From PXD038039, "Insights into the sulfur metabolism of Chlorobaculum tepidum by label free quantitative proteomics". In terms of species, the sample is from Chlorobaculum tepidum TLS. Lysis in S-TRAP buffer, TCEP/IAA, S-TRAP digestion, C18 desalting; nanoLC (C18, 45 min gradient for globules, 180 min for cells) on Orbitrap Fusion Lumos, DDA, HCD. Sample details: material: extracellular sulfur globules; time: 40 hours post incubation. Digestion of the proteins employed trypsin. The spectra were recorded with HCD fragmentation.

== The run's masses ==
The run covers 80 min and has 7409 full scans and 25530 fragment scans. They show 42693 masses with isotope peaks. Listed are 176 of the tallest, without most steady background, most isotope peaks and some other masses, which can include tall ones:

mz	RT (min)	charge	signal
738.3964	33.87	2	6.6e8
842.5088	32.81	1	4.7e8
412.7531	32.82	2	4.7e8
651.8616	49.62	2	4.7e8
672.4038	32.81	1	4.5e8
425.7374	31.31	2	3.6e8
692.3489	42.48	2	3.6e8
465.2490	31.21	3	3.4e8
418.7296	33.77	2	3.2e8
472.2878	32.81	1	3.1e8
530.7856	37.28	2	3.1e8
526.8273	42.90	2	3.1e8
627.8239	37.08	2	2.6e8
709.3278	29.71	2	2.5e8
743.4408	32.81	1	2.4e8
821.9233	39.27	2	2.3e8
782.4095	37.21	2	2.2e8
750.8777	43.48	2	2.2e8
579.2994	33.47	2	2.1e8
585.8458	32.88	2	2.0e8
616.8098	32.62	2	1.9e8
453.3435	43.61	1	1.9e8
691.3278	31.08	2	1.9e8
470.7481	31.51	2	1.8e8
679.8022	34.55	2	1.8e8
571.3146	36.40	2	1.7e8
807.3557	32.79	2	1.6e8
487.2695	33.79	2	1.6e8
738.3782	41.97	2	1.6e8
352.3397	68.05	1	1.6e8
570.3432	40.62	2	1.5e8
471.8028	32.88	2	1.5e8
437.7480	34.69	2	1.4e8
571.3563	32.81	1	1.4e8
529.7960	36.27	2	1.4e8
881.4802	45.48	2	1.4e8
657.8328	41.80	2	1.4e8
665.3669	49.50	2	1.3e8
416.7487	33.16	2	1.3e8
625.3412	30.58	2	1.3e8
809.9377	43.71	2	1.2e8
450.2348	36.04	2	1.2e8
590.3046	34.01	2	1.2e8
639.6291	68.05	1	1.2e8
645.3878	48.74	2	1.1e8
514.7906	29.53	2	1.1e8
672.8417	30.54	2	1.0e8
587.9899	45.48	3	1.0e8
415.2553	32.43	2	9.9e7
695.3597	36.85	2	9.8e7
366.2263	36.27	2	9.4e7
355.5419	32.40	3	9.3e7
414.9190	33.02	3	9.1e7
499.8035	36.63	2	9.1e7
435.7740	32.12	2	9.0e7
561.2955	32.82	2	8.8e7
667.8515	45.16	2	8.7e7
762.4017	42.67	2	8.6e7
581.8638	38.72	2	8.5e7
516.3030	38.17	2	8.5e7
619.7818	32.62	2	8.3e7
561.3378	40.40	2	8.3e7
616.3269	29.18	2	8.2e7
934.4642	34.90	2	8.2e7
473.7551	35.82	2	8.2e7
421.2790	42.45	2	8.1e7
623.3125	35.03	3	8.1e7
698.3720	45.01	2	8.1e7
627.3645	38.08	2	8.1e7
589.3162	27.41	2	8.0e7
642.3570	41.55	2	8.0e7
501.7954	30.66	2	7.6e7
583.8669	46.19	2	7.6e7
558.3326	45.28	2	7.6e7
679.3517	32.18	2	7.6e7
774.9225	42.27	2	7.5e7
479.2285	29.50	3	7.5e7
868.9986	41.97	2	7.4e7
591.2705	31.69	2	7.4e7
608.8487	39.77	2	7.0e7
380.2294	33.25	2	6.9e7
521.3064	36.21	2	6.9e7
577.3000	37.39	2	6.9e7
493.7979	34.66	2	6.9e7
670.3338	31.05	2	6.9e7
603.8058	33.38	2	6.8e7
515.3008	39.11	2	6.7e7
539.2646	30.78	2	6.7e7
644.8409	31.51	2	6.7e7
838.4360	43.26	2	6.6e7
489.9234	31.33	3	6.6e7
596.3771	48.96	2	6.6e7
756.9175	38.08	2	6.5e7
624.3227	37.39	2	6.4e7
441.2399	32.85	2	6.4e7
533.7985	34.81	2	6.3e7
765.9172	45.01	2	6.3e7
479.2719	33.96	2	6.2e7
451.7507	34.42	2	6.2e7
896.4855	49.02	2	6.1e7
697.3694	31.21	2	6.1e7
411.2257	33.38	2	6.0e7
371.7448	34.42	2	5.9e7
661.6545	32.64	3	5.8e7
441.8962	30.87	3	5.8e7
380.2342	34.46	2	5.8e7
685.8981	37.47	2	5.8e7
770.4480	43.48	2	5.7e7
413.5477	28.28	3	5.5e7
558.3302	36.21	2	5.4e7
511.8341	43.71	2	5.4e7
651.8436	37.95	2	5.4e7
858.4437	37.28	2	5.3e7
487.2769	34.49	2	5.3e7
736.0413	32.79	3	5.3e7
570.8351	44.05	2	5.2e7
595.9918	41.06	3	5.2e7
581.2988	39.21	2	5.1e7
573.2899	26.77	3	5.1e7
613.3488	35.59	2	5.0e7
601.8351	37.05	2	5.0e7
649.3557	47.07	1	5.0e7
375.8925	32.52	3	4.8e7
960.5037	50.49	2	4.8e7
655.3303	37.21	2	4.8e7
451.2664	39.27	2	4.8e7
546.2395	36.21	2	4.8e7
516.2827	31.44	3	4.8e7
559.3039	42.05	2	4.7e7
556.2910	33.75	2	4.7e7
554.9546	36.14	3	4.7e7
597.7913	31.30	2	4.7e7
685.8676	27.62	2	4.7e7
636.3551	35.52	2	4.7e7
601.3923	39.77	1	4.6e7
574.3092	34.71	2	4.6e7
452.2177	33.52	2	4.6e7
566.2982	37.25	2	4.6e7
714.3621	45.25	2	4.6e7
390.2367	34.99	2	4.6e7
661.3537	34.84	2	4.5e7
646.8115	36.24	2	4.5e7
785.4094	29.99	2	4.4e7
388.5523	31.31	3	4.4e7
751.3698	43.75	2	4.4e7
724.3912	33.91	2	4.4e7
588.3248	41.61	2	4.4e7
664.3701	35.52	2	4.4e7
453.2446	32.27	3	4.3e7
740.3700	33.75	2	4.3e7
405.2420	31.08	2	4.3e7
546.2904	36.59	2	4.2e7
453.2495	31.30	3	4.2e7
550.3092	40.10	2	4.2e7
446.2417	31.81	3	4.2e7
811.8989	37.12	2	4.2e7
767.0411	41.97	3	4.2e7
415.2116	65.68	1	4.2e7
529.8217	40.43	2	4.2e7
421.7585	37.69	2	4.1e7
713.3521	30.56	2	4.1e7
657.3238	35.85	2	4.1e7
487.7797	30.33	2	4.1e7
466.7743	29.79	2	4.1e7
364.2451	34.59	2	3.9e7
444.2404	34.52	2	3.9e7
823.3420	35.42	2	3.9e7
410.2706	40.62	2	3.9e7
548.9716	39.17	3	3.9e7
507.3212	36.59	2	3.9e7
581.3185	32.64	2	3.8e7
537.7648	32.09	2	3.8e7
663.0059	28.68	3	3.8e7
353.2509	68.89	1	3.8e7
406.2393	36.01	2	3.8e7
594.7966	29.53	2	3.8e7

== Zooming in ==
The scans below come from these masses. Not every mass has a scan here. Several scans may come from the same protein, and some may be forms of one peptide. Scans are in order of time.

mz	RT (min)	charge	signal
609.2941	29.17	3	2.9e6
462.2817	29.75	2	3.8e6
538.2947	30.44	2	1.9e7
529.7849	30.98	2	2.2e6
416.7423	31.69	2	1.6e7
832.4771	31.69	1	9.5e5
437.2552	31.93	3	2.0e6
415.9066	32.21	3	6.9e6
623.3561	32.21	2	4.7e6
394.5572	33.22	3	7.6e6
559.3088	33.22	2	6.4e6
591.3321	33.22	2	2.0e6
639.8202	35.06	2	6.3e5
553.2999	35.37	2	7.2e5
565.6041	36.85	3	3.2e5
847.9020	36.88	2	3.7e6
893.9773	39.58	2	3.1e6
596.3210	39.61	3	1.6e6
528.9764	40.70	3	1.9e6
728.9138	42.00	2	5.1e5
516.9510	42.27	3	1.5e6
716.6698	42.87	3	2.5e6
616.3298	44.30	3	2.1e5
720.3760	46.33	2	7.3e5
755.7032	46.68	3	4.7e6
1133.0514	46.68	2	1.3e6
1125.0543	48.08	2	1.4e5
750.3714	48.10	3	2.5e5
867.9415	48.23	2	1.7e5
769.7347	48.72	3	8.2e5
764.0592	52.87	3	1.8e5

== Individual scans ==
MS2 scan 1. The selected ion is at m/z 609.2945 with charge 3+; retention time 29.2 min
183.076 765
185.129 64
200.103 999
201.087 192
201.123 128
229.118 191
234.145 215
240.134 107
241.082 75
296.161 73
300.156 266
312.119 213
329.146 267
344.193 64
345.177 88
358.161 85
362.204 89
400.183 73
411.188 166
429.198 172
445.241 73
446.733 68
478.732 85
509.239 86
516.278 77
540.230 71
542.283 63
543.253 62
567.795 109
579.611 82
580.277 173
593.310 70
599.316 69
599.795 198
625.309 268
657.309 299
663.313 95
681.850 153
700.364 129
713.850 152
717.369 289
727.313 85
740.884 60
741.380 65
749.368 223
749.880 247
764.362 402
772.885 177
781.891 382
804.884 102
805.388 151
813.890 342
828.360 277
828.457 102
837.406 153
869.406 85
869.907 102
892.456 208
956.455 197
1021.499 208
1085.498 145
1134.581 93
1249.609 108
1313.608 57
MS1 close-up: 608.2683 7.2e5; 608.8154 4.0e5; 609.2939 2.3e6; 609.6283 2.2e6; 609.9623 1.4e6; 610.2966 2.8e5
Proposed peptide: AQEALDLEKTM(+15.99)AM(+15.99)QSK 99%
Peak annotations:
200.103: b2
183.076: b2-NH3
764.362: y7-CH4SO
781.891: y14-CH4SO^2+
813.890: y14^2+
657.309: y11^2+
717.369: y13-CH4SO^2+
828.360: y7
625.309: y11-CH4SO^2+
329.146: b3
300.156: internal-ALD
749.368: y13^2+
234.145: y2
312.119: b3-NH3
1021.499: y9-CH4SO
892.456: y8-CH4SO
599.795: y10^2+
956.455: y8
201.087: internal-EA
229.118: internal-LD
580.277: y5
429.198: internal-EALD
681.850: y12-CH4SO^2+
713.850: y12^2+
805.388: y14-H2O^2+ isotope
1085.498: y9
201.123: internal-LD-CO
567.795: y10-CH4SO^2+
1249.609: y11-CH4SO
869.907: y15-NH3^2+ isotope
804.884: y14-H2O^2+
663.313: y6-CH4SO
1134.581: y10-CH4SO
362.204: y3
345.177: y3-NH3
509.239: y4
478.732: y8^2+
727.313: y6
869.406: y15-NH3^2+
358.161: internal-DLE
516.278: y5-CH4SO
445.241: y4-CH4SO
400.183: b4
446.733: y8-CH4SO^2+
741.380: b7
344.193: y3-H2O
185.129: internal-AL
543.253: y9^2+
1313.608: y11

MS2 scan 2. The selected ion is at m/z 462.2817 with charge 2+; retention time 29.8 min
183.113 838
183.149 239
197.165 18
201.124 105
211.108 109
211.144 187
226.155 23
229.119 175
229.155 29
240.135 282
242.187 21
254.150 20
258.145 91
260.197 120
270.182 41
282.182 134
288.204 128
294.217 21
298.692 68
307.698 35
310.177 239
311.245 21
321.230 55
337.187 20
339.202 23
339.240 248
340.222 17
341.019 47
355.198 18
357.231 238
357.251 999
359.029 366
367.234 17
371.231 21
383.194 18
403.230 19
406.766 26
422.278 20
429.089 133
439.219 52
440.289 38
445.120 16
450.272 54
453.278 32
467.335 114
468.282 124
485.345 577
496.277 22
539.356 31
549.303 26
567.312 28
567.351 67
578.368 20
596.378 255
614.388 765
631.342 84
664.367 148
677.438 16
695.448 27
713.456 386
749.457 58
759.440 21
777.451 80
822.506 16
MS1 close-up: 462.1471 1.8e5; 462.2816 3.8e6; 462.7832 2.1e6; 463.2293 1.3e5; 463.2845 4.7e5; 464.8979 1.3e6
Proposed peptide: (-17.03)-QVVEKPIK 99%
Peak annotations:
357.251: y3
183.113: a2
614.388: y5
485.345: y4
713.456: y6
240.135: internal-EK-H2O
596.378: y5-H2O
339.240: y3-H2O
183.149: internal-PI-CO
310.177: b3
357.231: y6^2+
211.144: internal-PI
229.119: internal-VE
664.367: b6
282.182: a3
468.282: internal-EKPI
260.197: y2
467.335: y4-H2O
211.108: b2
201.124: internal-VE-CO
258.145: internal-EK
777.451: b7
298.692: y5-H2O^2+
749.457: a7
439.219: b4
307.698: y5^2+
453.278: prec-H2O^2+
567.312: b5
695.448: y6-H2O
549.303: b5-H2O
406.766: y7^2+
226.155: internal-KP
759.440: b7-H2O
242.187: y2-H2O
337.187: internal-EKP-H2O
355.198: internal-EKP
340.222: y3-NH3

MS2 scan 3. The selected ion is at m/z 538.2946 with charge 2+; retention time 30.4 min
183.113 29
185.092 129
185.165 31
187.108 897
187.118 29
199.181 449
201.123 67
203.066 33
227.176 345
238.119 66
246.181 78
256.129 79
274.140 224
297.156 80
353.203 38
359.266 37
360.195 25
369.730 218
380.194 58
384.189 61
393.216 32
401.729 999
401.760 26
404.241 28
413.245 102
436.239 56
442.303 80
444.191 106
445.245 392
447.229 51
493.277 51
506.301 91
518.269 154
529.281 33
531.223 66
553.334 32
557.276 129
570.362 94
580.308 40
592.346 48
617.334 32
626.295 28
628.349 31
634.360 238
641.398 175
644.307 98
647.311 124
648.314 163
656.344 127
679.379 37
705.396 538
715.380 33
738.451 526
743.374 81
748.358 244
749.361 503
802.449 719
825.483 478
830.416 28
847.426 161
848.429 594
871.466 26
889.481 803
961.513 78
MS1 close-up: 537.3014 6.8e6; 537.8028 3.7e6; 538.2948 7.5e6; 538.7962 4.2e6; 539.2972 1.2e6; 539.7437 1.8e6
Proposed peptide: SVSPAQM(+15.99)IVK 99%
Peak annotations:
401.729: y7^2+
187.108: b2
889.481: y8
802.449: y7
705.396: y6
738.451: y7-CH4SO
825.483: y8-CH4SO
445.245: y8^2+
634.360: y5
274.140: b3
369.730: y7-CH4SO^2+
641.398: y6-CH4SO
185.092: internal-SP
557.276: internal-PAQM(+15.99)I
656.344: internal-PAQM(+15.99)IV
444.191: internal-PAQM(+15.99)
413.245: y8-CH4SO^2+
570.362: y5-CH4SO
506.301: y4
297.156: internal-PAQ
442.303: y4-CH4SO
256.129: b3-H2O
246.181: y2
384.189: internal-SPAQ
436.239: y8-H2O^2+
353.203: y6^2+
359.266: y3
617.334: y5-NH3
393.216: y7-NH3^2+
830.416: b8
871.466: y8-H2O
360.195: internal-M(+15.99)IV

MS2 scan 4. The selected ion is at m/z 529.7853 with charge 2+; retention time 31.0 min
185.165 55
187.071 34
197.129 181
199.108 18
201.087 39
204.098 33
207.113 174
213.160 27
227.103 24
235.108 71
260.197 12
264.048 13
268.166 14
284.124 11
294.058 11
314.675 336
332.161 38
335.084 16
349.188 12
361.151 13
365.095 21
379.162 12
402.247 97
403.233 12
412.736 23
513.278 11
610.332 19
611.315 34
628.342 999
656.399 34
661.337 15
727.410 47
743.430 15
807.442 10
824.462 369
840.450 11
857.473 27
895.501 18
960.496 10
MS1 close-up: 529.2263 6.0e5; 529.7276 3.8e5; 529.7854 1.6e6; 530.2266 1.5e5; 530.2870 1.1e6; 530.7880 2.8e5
Proposed peptide: YAPVPEGVAR 99%
Peak annotations:
628.342: y6
824.462: y8
314.675: y6^2+
197.129: internal-PV
207.113: a2
402.247: y4
235.108: b2
727.410: y7
332.161: b3
611.315: y6-NH3
187.071: internal-EG
227.103: internal-PE
412.736: y8^2+
610.332: y6-H2O
199.108: internal-PE-CO
895.501: y9
268.166: internal-APV
513.278: y5-H2O
284.124: internal-PEG
807.442: y8-NH3

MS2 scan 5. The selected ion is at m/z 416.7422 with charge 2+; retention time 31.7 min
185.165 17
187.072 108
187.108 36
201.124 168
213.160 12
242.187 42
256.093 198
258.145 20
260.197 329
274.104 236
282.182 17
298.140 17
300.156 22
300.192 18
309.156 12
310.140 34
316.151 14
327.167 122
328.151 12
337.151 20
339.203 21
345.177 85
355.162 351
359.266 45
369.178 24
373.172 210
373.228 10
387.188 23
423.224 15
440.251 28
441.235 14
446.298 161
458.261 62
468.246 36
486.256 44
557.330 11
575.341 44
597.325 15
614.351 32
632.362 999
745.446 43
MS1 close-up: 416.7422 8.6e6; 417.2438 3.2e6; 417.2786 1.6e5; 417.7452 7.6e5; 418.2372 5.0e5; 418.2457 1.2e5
Proposed peptide: SLGESVIK 99%
Peak annotations:
632.362: y6
260.197: y2
274.104: internal-GES
373.172: internal-GESV
256.093: internal-GES-H2O
201.124: b2
446.298: y4
187.072: internal-GE
359.266: y3
575.341: y5
745.446: y7
242.187: y2-H2O
187.108: internal-SV
614.351: y6-H2O
369.178: b4-H2O
387.188: b4
300.156: internal-LGE
258.145: b3
300.192: internal-SVI
185.165: internal-VI-CO
298.140: internal-ESV-H2O
282.182: internal-SVI-H2O
316.151: internal-ESV
213.160: internal-VI
557.330: y5-H2O
373.228: y7^2+

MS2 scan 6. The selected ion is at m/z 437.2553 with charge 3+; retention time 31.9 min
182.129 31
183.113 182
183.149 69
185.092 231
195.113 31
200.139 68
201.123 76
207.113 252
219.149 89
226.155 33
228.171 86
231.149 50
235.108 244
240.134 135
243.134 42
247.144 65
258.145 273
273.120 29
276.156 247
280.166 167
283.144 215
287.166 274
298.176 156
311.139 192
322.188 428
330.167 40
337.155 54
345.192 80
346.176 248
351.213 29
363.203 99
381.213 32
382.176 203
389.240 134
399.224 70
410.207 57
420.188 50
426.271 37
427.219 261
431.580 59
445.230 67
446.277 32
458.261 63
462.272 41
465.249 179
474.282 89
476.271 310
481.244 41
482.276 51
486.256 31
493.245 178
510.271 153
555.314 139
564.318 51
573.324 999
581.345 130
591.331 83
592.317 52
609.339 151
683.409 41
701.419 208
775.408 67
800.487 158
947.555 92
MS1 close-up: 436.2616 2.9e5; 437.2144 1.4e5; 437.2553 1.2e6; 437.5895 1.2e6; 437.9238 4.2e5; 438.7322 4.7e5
Proposed peptide: KAYFVKPSIEK 99%
Peak annotations:
573.324: y5
476.271: y4
287.166: y5^2+
258.145: y2-H2O
427.219: internal-PSIE
207.113: internal-AY-CO
346.176: b3-NH3
276.156: y2
235.108: internal-AY
185.092: internal-PS
283.144: internal-YF-CO
701.419: y6
382.176: internal-AYF
311.139: internal-YF
183.113: b2-NH3
493.245: b4-NH3
280.166: internal-PSI-H2O
800.487: y7
298.176: internal-PSI
510.271: b4
609.339: b5
555.314: y5-H2O
389.240: y3
581.345: a5
363.203: b3
947.555: y8
219.149: internal-FV-CO
474.282: y8^2+
228.171: internal-VK
591.331: y10^2+
345.192: b3-H2O
201.123: internal-SI
200.139: b2
247.144: internal-FV
458.261: y4-H2O
431.580: prec-NH3^3+
410.207: internal-YFV
592.317: b5-NH3
482.276: a4
243.134: internal-IE
683.409: y6-H2O
481.244: internal-AYFV
330.167: internal-SIE
426.271: internal-KPSI
226.155: internal-KP
182.129: b2-H2O
351.213: y6^2+

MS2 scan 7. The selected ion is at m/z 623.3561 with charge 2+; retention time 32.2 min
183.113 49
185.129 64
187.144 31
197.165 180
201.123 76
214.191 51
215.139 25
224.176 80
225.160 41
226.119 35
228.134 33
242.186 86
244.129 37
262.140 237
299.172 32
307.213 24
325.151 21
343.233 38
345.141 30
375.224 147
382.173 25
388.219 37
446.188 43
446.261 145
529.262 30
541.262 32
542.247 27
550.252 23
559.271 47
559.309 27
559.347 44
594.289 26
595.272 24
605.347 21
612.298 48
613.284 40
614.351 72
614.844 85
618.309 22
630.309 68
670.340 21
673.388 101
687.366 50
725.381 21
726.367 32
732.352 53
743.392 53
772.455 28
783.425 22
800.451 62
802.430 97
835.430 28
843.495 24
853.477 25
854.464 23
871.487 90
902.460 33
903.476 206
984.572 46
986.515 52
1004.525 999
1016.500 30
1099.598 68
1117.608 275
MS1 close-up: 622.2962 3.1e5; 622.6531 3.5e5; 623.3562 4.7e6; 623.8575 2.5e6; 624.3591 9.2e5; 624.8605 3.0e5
Proposed peptide: KITTENLALDK 99%
Peak annotations:
1004.525: y9
1117.608: y10
262.140: y2
903.476: y8
375.224: y3
446.261: y4
673.388: y6
802.430: y7
871.487: b8
242.186: b2
614.844: prec-NH3^2+
224.176: b2-H2O
614.351: prec-H2O^2+
1099.598: b10
185.129: internal-LA
800.451: b7
986.515: y9-H2O
214.191: a2
687.366: b6
984.572: b9
559.347: y5
446.188: internal-TTEN
225.160: b2-NH3
343.233: b3
244.129: y2-H2O
228.134: internal-NL
299.172: internal-NLA
187.144: internal-IT-CO
345.141: internal-TEN
772.455: a7
559.309: y10^2+
215.139: internal-IT
853.477: b8-H2O
843.495: a8
854.464: b8-NH3
783.425: b7-NH3
670.340: b6-NH3

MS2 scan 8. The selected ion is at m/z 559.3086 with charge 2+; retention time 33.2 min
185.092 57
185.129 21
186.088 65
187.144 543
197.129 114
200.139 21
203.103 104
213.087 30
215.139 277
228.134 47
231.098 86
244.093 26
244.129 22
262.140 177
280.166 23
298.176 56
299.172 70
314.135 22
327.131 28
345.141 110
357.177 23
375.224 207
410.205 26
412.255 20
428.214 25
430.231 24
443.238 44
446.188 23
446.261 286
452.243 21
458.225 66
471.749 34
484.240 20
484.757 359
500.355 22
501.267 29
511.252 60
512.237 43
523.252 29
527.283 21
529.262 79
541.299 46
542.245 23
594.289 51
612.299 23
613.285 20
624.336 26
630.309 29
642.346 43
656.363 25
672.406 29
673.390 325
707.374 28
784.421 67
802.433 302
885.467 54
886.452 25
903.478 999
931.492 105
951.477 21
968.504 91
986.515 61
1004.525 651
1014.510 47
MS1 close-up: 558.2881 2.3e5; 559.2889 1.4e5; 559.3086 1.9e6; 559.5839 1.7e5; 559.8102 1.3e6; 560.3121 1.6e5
Against scan 7, the neutral mass is about 128.10 Da lighter. The peaks in common include scan 7's y2, y3, y4, y6, y7, y8 and y9. Shifted by that mass: scan 7's b3 to 215.139 (b2 here).
Proposed peptide: ITTENLALDK 99%
Peak annotations:
903.478: y8
1004.525: y9
187.144: a2
673.390: y6
802.433: y7
446.261: y4
215.139: b2
375.224: y3
262.140: y2
197.129: b2-H2O
345.141: internal-TEN
203.103: internal-TT
231.098: internal-TE
299.172: internal-NLA
784.421: y7-H2O
458.225: internal-TENL
986.515: y9-H2O
185.092: internal-TT-H2O
298.176: b3-H2O
885.467: y8-H2O
228.134: internal-NL
443.238: y8-H2O^2+
213.087: internal-TE-H2O
327.131: internal-TEN-H2O
244.093: internal-EN
886.452: y8-NH3
656.363: y6-NH3
428.214: internal-ENLA
542.245: b5-NH3
446.188: internal-TTEN
357.177: internal-ENL
244.129: y2-H2O
185.129: internal-LA
452.243: y8^2+
200.139: internal-NL-CO
412.255: internal-NLAL

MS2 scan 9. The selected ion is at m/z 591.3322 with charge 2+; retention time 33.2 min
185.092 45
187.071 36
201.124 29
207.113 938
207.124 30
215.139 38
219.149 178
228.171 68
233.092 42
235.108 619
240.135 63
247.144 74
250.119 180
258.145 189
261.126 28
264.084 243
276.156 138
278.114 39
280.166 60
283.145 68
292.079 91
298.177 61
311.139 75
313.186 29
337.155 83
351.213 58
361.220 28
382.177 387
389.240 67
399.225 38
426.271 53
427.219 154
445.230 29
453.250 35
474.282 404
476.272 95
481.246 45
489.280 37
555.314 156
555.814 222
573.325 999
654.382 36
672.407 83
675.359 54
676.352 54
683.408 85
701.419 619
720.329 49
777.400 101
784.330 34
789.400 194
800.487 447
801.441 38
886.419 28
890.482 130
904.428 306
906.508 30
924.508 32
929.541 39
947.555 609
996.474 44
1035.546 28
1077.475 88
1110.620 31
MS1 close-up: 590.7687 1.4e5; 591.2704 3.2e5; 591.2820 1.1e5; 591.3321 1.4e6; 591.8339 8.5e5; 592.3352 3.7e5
Compared with scan 6, the neutral mass is about 128.09 Da lighter. The peaks in common include scan 6's y3, y4, y5, y6, y6^2+, y7, y8 and y8^2+. Shifted by that mass: scan 6's b3 to 235.108 (b2 here), b4 to 382.177 (b3 here), b5 to 481.246 (b4 here).
Proposed peptide: AYFVKPSIEK 99%
Peak annotations:
573.325: y5
207.113: a2
235.108: b2
701.419: y6
947.555: y8
800.487: y7
474.282: y8^2+
382.177: b3
555.814: y9^2+
258.145: y2-H2O
219.149: internal-FV-CO
555.314: y5-H2O
427.219: internal-PSIE
276.156: y2
476.272: y4
683.408: y6-H2O
311.139: internal-YF
247.144: internal-FV
228.171: internal-VK
283.145: internal-YF-CO
389.240: y3
298.177: internal-PSI
280.166: internal-PSI-H2O
351.213: y6^2+
426.271: internal-KPSI
185.092: internal-PS
481.246: b4
929.541: y8-H2O
453.250: a4
1110.620: y9
906.508: b8
313.186: internal-KPS
201.124: internal-SI
1035.546: b9

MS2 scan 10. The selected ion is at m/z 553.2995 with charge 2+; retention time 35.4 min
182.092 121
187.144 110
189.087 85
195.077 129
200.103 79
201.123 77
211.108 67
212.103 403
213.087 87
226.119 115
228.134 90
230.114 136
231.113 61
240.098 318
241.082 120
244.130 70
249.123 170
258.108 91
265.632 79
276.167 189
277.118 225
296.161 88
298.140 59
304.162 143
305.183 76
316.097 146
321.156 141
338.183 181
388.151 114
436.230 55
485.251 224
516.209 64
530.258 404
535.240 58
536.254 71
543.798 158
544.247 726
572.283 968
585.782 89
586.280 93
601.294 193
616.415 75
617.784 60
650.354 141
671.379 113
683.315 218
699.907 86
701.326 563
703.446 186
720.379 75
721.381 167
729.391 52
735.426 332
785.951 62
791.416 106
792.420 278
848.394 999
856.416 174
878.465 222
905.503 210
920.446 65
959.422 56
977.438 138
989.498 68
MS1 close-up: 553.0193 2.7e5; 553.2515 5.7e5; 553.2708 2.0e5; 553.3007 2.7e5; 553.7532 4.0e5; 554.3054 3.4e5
Proposed peptide: no peptide assigned

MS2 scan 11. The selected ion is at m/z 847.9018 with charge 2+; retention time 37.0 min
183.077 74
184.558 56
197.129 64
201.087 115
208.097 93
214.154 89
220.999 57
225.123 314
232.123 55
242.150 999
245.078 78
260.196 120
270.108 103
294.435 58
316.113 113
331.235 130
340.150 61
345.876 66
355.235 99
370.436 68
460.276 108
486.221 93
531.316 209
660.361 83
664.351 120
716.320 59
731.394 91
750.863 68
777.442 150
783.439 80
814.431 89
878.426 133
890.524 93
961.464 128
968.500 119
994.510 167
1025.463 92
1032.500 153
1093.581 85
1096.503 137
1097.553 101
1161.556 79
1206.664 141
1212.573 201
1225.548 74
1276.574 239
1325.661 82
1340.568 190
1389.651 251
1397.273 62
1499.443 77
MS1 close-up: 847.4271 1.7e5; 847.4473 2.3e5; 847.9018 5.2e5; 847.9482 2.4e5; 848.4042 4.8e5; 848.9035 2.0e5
Proposed peptide: LQIDEAM(+15.99)M(+15.99)AEAEALK 99%
Peak annotations:
242.150: b2
225.123: b2-NH3
1389.651: y13-CH4SO
1276.574: y12-CH4SO
531.316: y5
1340.568: y12
1032.500: y10-CH4SO
1096.503: y10
878.426: y8
331.235: y3
961.464: y9-CH4SO
260.196: y2
201.087: internal-EA
316.113: internal-DEA
460.276: y4
355.235: b3
486.221: internal-QIDE
1025.463: y9
731.394: y7
814.431: y8-CH4SO
214.154: a2
660.361: y6
245.078: internal-DE
1225.548: y11
183.077: internal-EA-H2O

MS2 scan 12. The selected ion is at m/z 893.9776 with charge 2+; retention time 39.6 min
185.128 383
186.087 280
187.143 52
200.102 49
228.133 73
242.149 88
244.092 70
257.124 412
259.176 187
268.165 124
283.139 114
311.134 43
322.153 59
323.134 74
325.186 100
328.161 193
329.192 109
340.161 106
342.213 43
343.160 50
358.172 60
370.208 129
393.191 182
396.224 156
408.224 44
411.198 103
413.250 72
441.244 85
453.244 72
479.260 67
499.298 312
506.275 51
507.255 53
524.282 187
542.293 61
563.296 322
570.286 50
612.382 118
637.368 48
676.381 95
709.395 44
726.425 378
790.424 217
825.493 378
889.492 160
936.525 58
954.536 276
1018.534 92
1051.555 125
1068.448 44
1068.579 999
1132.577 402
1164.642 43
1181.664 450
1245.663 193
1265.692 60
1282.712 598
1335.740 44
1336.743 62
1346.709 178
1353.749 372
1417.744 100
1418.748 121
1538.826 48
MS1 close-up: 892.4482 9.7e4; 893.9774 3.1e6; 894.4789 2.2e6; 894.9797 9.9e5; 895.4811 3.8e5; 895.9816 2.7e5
Proposed peptide: LAGQATINEVNIGIAM(+15.99)R 99%
Peak annotations:
1068.579: y10-CH4SO
1282.712: y12-CH4SO
1181.664: y11-CH4SO
257.124: internal-AGQ
1132.577: y10
185.128: b2
825.493: y8-CH4SO
726.425: y7-CH4SO
1353.749: y13-CH4SO
563.296: y5
499.298: y5-CH4SO
954.536: y9-CH4SO
790.424: y7
1245.663: y11
328.161: internal-AGQA
524.282: b6-H2O
393.191: y3
1346.709: y12
889.492: y8
370.208: b4
1418.748: y13 isotope
612.382: y6-CH4SO
329.192: y3-CH4SO
1417.744: y13
676.381: y6
1018.534: y9
242.149: b3
441.244: b5
413.250: a5
542.293: b6
358.172: internal-GQAT
322.153: y2
506.275: y4
343.160: internal-NEV
637.368: b7-H2O
1538.826: y15-CH4SO
342.213: a4

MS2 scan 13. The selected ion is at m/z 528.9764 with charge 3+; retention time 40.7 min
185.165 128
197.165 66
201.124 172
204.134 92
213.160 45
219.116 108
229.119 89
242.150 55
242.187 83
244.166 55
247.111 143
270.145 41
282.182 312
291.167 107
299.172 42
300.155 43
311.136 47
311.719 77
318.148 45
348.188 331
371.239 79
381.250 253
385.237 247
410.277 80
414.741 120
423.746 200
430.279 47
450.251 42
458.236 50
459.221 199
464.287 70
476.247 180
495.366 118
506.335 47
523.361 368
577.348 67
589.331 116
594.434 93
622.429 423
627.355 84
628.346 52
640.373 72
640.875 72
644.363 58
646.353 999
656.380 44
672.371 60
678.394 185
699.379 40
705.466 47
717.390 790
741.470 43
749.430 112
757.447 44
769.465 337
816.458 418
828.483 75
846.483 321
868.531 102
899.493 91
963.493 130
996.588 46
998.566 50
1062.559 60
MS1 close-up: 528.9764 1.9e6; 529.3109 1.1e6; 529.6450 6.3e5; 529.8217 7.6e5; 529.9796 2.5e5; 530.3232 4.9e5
Proposed peptide: KIPAIVM(+15.99)VAGLQGSGK 99%
Peak annotations:
646.353: y7
717.390: y8
622.429: b6
816.458: y9
523.361: b5
769.465: b7
348.188: y4
282.182: internal-IPA
385.237: b7^2+
459.221: y5-NH3
476.247: y5
247.111: internal-VM(+15.99)
963.493: y10
495.366: a5
589.331: y6
219.116: internal-VM(+15.99)-CO
291.167: y3
868.531: b8
594.434: a6
204.134: y2
899.493: y10-CH4SO
627.355: internal-PAIVM(+15.99)V
242.187: b2
410.277: b4
311.719: b6^2+
640.875: y14-CH4SO^2+ isotope
640.373: y14-CH4SO^2+
1062.559: y11
672.371: y14^2+
242.150: internal-LQ
628.346: y7-H2O
458.236: y5-H2O
998.566: y11-CH4SO
506.335: b5-NH3
705.466: b7-CH4SO
996.588: b10
318.148: internal-M(+15.99)VA
741.470: a7
299.172: internal-GLQ
699.379: y8-H2O
Further peaks fit a co-eluting peptide: VIPATFVVGR, charge 2, m/z 529.82; its peaks: b2 213.160, b4 381.250, y4 430.279, y5 577.348, y6 678.394, y7 749.430, y8 846.483

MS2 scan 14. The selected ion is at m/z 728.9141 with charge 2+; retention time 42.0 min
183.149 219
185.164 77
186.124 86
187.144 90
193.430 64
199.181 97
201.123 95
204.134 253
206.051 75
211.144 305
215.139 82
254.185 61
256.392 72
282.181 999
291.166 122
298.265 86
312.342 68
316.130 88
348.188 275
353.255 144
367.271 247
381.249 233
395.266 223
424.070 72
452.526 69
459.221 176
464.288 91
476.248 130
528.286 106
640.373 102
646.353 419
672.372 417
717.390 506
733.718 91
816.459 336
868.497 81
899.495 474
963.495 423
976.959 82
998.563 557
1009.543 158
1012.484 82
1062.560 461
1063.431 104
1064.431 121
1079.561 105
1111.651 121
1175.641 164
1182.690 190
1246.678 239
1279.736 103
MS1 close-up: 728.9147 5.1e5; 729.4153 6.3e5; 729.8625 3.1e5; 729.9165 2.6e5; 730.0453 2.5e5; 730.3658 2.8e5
Compared with scan 13, this peptide measures about 128.09 Da lighter. The peaks in common include that scan's y4, y5, y7, y8, y9, y10, y11 and y14^2+. Moved by the same mass: scan 13's b4 to 282.181 (b3 here), b5 to 395.266 (b4 here), b10 to 868.497 (b9 here).
Proposed peptide: IPAIVM(+15.99)VAGLQGSGK 99%
Peak annotations:
282.181: b3
998.563: y11-CH4SO
717.390: y8
899.495: y10-CH4SO
1062.560: y11
963.495: y10
646.353: y7
672.372: y14^2+
816.459: y9
211.144: b2
348.188: y4
204.134: y2
367.271: a4
1246.678: y13
381.249: internal-PAIV
395.266: b4
183.149: a2
1182.690: y13-CH4SO
459.221: y5-NH3
1175.641: y12
476.248: y5
291.166: y3
1111.651: y12-CH4SO
528.286: internal-PAIVM(+15.99)
1279.736: y14-CH4SO
640.373: y14-CH4SO^2+
186.124: y2-H2O
868.497: b9
254.185: a3

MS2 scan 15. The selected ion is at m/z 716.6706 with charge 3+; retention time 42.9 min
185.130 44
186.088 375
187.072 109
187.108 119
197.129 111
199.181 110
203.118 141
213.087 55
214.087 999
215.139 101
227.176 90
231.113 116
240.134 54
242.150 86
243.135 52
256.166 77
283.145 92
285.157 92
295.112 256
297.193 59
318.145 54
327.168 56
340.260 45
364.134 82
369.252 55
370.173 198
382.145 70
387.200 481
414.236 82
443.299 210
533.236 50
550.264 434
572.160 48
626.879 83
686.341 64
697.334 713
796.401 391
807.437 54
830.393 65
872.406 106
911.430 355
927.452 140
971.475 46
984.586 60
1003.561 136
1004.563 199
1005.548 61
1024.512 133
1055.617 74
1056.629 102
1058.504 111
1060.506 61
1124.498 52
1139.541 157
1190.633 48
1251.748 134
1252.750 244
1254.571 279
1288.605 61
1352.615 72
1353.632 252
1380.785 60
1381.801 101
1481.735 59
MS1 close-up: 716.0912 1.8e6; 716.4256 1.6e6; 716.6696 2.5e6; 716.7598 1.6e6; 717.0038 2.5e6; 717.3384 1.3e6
Proposed peptide: FM(+15.99)SVGEKVDDLDVFYPDR 99%
Peak annotations:
697.334: y5
387.200: y3
550.264: y4
796.401: y6
911.430: y7
1254.571: y10
295.112: b2
1353.632: y11
370.173: y3-NH3
1139.541: y9
927.452: y16^2+
1024.512: y8
187.108: internal-SV
231.113: b2-CH4SO
187.072: internal-GE
872.406: b15-H2O^2+
414.236: internal-VGEK
364.134: b3-H2O
1352.615: b12
382.145: b3
1288.605: b12-CH4SO
1060.506: b10-CH4SO
1481.735: y12
213.087: internal-PD
318.145: b3-CH4SO
1124.498: b10
533.236: y4-NH3
Further peaks fit a co-eluting peptide: GQVAAIIIEPVAGNTGVIPAKK, charge 3, m/z 716.09; its peaks: b2 186.088, b3 285.157, y4 443.299, y10 984.586, y13 1251.748, y14 1380.785

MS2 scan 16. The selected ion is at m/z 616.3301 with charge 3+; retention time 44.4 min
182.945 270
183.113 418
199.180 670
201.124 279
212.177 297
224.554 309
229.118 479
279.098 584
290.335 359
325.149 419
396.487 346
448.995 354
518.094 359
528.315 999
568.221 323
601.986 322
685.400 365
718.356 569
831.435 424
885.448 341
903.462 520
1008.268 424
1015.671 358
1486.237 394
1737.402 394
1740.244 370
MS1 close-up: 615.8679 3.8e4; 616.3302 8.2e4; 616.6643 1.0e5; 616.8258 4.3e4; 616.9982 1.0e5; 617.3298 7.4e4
Proposed peptide: KM(+15.99)GSIQGLIEM(+15.99)VPGLNK 90%
Peak annotations:
528.315: y5
718.356: b7
903.462: y8
831.435: b8
885.448: y8-H2O

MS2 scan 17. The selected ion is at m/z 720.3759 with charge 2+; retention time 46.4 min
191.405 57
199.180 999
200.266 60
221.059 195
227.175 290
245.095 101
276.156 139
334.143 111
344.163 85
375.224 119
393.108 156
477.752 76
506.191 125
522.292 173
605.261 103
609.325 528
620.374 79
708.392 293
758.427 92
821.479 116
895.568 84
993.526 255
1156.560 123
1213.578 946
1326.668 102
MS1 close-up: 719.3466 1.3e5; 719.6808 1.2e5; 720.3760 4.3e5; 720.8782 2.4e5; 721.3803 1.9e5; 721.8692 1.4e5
Proposed peptide: ILGM(+31.99)GDIVSFVEK 90%
Peak annotations:
199.180: a2
1213.578: y11
609.325: y5
708.392: y6
227.175: b2
993.526: y9
221.059: internal-GM(+31.99)
522.292: y4
393.108: internal-GM(+31.99)GD
276.156: y2
1156.560: y10
375.224: y3
821.479: y7
334.143: internal-LGM(+31.99)
1326.668: y12

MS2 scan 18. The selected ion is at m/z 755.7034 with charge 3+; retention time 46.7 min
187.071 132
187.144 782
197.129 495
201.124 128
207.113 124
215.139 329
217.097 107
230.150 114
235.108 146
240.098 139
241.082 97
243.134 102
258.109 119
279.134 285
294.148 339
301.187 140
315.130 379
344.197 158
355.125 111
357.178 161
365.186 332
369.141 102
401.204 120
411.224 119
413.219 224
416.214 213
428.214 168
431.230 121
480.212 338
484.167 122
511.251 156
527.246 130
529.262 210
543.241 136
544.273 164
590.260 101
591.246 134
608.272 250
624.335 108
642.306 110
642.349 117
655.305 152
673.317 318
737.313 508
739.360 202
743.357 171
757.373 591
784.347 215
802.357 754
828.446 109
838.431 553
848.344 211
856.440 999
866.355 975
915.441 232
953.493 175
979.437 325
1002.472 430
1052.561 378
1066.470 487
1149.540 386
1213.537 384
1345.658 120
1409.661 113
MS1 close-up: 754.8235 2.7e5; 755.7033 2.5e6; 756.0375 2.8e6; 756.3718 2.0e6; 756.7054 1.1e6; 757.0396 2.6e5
Proposed peptide: TLGEQIDVPVFSIEEQDAM(+15.99)K 99%
Peak annotations:
856.440: b8
866.355: y7
187.144: a2
802.357: y7-CH4SO
757.373: b7
838.431: b8-H2O
737.313: y6
197.129: b2-H2O
1066.470: y9
1002.472: y9-CH4SO
1149.540: y10-CH4SO
1213.537: y10
315.130: internal-GEQ
1052.561: b10
294.148: y2
480.212: y4
365.186: y3
215.139: b2
979.437: y8
673.317: y6-CH4SO
608.272: y5
915.441: y8-CH4SO
416.214: y4-CH4SO
848.344: y7-H2O
529.262: b5
739.360: b7-H2O
953.493: b9
428.214: internal-LGEQ
544.273: y5-CH4SO
357.178: internal-QID
344.197: internal-PVF
511.251: b5-H2O
235.108: internal-FS
301.187: y3-CH4SO
240.098: internal-EQ-H2O
591.246: y5-NH3
187.071: internal-GE
201.124: internal-SI
207.113: internal-FS-CO
431.230: internal-PVFS
1345.658: y12-CH4SO
401.204: b4
258.109: internal-EQ
411.224: internal-DVPV
642.349: b6
230.150: y2-CH4SO
1409.661: y12
828.446: a8
624.335: b6-H2O
217.097: internal-FS-H2O
243.134: internal-IE
590.260: y5-H2O

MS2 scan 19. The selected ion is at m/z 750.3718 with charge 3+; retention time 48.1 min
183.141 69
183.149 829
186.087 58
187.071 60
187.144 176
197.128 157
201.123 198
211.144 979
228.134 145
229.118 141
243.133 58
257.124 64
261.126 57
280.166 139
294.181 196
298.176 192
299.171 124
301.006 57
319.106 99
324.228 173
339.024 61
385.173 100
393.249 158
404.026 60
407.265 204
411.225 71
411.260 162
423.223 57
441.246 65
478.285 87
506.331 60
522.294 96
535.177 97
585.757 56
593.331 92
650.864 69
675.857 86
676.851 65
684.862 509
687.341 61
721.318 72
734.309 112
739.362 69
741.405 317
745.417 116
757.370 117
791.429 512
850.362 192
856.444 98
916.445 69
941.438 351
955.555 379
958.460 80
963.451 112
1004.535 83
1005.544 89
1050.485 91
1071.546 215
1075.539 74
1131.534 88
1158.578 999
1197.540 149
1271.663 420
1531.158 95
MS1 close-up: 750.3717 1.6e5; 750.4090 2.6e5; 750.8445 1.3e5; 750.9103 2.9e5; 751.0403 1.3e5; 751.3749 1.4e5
Compared with scan 18, this peptide measures about 15.99 Da lighter. The peaks in common include scan 18's b7 and b8. Shifted by that mass: scan 18's y6 to 721.318, y7 to 850.362, y8 to 963.451, y9 to 1050.485, y10 to 1197.540.
Proposed peptide: TLGEQIDVPVFSIEEQDAMK 90%
Peak annotations:
850.362: y7
187.144: a2
197.128: b2-H2O
1197.540: y10
757.370: b7
963.451: y8
856.444: b8
1050.485: y9
721.318: y6
916.445: y16-NH3^2+
739.362: b7-H2O
261.126: y2-NH3

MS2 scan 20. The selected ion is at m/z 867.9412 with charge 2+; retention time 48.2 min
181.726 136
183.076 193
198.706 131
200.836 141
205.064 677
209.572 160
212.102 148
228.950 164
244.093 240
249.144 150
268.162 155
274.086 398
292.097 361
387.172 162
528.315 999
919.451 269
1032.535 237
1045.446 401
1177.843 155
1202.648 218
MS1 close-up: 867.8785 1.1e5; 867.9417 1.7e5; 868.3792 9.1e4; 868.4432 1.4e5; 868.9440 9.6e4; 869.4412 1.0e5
Proposed peptide: M(+15.99)GSIQGLIEM(+31.99)VPGLNK 40%
Peak annotations:
528.315: y5
205.064: b2
274.086: b3-H2O
292.097: b3
919.451: y8
1032.535: y9
1202.648: y11
387.172: b4-H2O

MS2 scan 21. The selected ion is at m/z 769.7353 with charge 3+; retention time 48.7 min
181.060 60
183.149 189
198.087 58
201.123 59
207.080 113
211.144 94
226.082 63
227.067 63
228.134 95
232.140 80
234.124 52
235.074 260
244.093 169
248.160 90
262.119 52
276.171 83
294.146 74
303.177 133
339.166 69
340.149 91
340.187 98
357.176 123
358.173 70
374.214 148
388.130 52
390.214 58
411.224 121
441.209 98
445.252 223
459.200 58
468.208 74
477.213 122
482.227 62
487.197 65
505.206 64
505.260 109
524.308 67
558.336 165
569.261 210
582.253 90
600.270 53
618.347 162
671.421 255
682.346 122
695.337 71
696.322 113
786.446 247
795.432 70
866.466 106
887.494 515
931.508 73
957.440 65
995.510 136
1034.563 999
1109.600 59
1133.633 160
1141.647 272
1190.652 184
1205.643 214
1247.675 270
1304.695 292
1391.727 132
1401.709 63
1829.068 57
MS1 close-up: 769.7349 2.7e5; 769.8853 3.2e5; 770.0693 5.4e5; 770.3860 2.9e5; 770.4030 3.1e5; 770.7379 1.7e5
Proposed peptide: QDLENINFKPIEAIISSM(+15.99)TK 99%
Peak annotations:
1141.647: y11-CH4SO
1205.643: y11
569.261: y5
244.093: b2
618.347: y6-CH4SO
995.510: y9
357.176: b3
682.346: y6
411.224: internal-PIEA
696.322: b6-NH3
505.260: y5-CH4SO
866.466: y8
340.187: internal-PIE
340.149: b3-NH3
582.253: b5-H2O
248.160: y2
468.208: b4-H2O
931.508: y9-CH4SO
695.337: b6-H2O
795.432: y7
339.166: b3-H2O
524.308: internal-PIEAI
957.440: b8-NH3
227.067: b2-NH3
226.082: b2-H2O
482.227: y4
390.214: internal-NFK
600.270: b5
Further peaks fit a co-eluting peptide: M(+15.99)SGGGVFTDILAAAGR, charge 2, m/z 769.89; its peaks: y2 232.140, b2 235.074, y3 303.177, y4 374.214, y5 445.252, b6 505.206, y6 558.336, y7 671.421, y8 786.446, y9 887.494, y10 1034.563, y11 1133.633, y12 1190.652, y13 1247.675, y14 1304.695, y15 1391.727

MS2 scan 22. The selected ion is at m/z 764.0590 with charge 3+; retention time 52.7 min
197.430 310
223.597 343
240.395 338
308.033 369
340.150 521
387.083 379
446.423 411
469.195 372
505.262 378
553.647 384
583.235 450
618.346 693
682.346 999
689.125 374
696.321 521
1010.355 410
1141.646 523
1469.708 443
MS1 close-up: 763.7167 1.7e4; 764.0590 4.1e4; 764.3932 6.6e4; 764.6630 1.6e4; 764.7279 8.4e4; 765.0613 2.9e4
Relative to scan 21, the neutral mass is about 17.03 Da lighter. Shared peaks include scan 21's y6. Moved by the same mass: scan 21's b3 to 340.150, b5 to 583.235.
Proposed peptide: (-17.03)-QDLENINFKPIEAIISSM(+15.99)TK 90%
Peak annotations:
682.346: y6
618.346: y6-CH4SO
1141.646: y11-CH4SO
340.150: b3
696.321: b6
583.235: b5
505.262: y5-CH4SO
469.195: b4

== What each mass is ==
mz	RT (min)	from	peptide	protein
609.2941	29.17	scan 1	AQEALDLEKTM(+15.99)AM(+15.99)QSK	ffh
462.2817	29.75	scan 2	(-17.03)-QVVEKPIK	ffh
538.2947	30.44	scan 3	SVSPAQM(+15.99)IVK	ffh
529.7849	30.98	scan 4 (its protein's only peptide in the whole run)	YAPVPEGVAR	CT0330 (rests on one peptide)
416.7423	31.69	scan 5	SLGESVIK	ffh
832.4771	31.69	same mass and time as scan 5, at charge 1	SLGESVIK	ffh
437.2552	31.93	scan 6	KAYFVKPSIEK	rpsU
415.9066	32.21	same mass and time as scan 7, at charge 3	KITTENLALDK	ffh
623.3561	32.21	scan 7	KITTENLALDK	ffh
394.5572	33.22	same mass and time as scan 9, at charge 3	AYFVKPSIEK	rpsU
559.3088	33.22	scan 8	ITTENLALDK	ffh
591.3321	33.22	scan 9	AYFVKPSIEK	rpsU
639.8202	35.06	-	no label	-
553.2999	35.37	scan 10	no label	-
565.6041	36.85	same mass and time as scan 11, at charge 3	LQIDEAM(+15.99)M(+15.99)AEAEALK	ffh
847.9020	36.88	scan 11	LQIDEAM(+15.99)M(+15.99)AEAEALK	ffh
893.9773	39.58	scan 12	LAGQATINEVNIGIAM(+15.99)R	ffh
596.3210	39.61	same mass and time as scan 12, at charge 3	LAGQATINEVNIGIAM(+15.99)R	ffh
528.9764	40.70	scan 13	KIPAIVM(+15.99)VAGLQGSGK	ffh
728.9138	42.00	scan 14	IPAIVM(+15.99)VAGLQGSGK	ffh
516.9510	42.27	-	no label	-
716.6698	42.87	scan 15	FM(+15.99)SVGEKVDDLDVFYPDR	ffh
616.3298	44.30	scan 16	KM(+15.99)GSIQGLIEM(+15.99)VPGLNK	ffh
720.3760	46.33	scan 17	ILGM(+31.99)GDIVSFVEK	ffh
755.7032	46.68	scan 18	TLGEQIDVPVFSIEEQDAM(+15.99)K	ffh
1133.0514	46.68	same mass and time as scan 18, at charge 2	TLGEQIDVPVFSIEEQDAM(+15.99)K	ffh
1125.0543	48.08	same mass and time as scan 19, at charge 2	TLGEQIDVPVFSIEEQDAMK	ffh
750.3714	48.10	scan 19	TLGEQIDVPVFSIEEQDAMK	ffh
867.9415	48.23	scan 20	M(+15.99)GSIQGLIEM(+31.99)VPGLNK (only a guess)	ffh, if the peptide is right
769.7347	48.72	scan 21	QDLENINFKPIEAIISSM(+15.99)TK	ffh
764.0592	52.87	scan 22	(-17.03)-QDLENINFKPIEAIISSM(+15.99)TK	ffh

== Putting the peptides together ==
- Scans 1, 2, 3, 5, 7, 8, 11, 12, 13, 14, 15, 16, 17, 18, 19, 21 and 22: 15 peptides of Signal recognition particle protein (ffh, Q8KD87). These scans cover residues 16-32, 59-76, 99-114, 150-169, 194-208, 263-288, 293-321, 341-357, 362-381 and 435-445 of its 449 residues. Scan 20 may belong here too.
- Scans 6 and 9: 2 peptides of Small ribosomal subunit protein bS21 (rpsU, Q8KB70). These scans cover residues 35-45 of its 65 residues.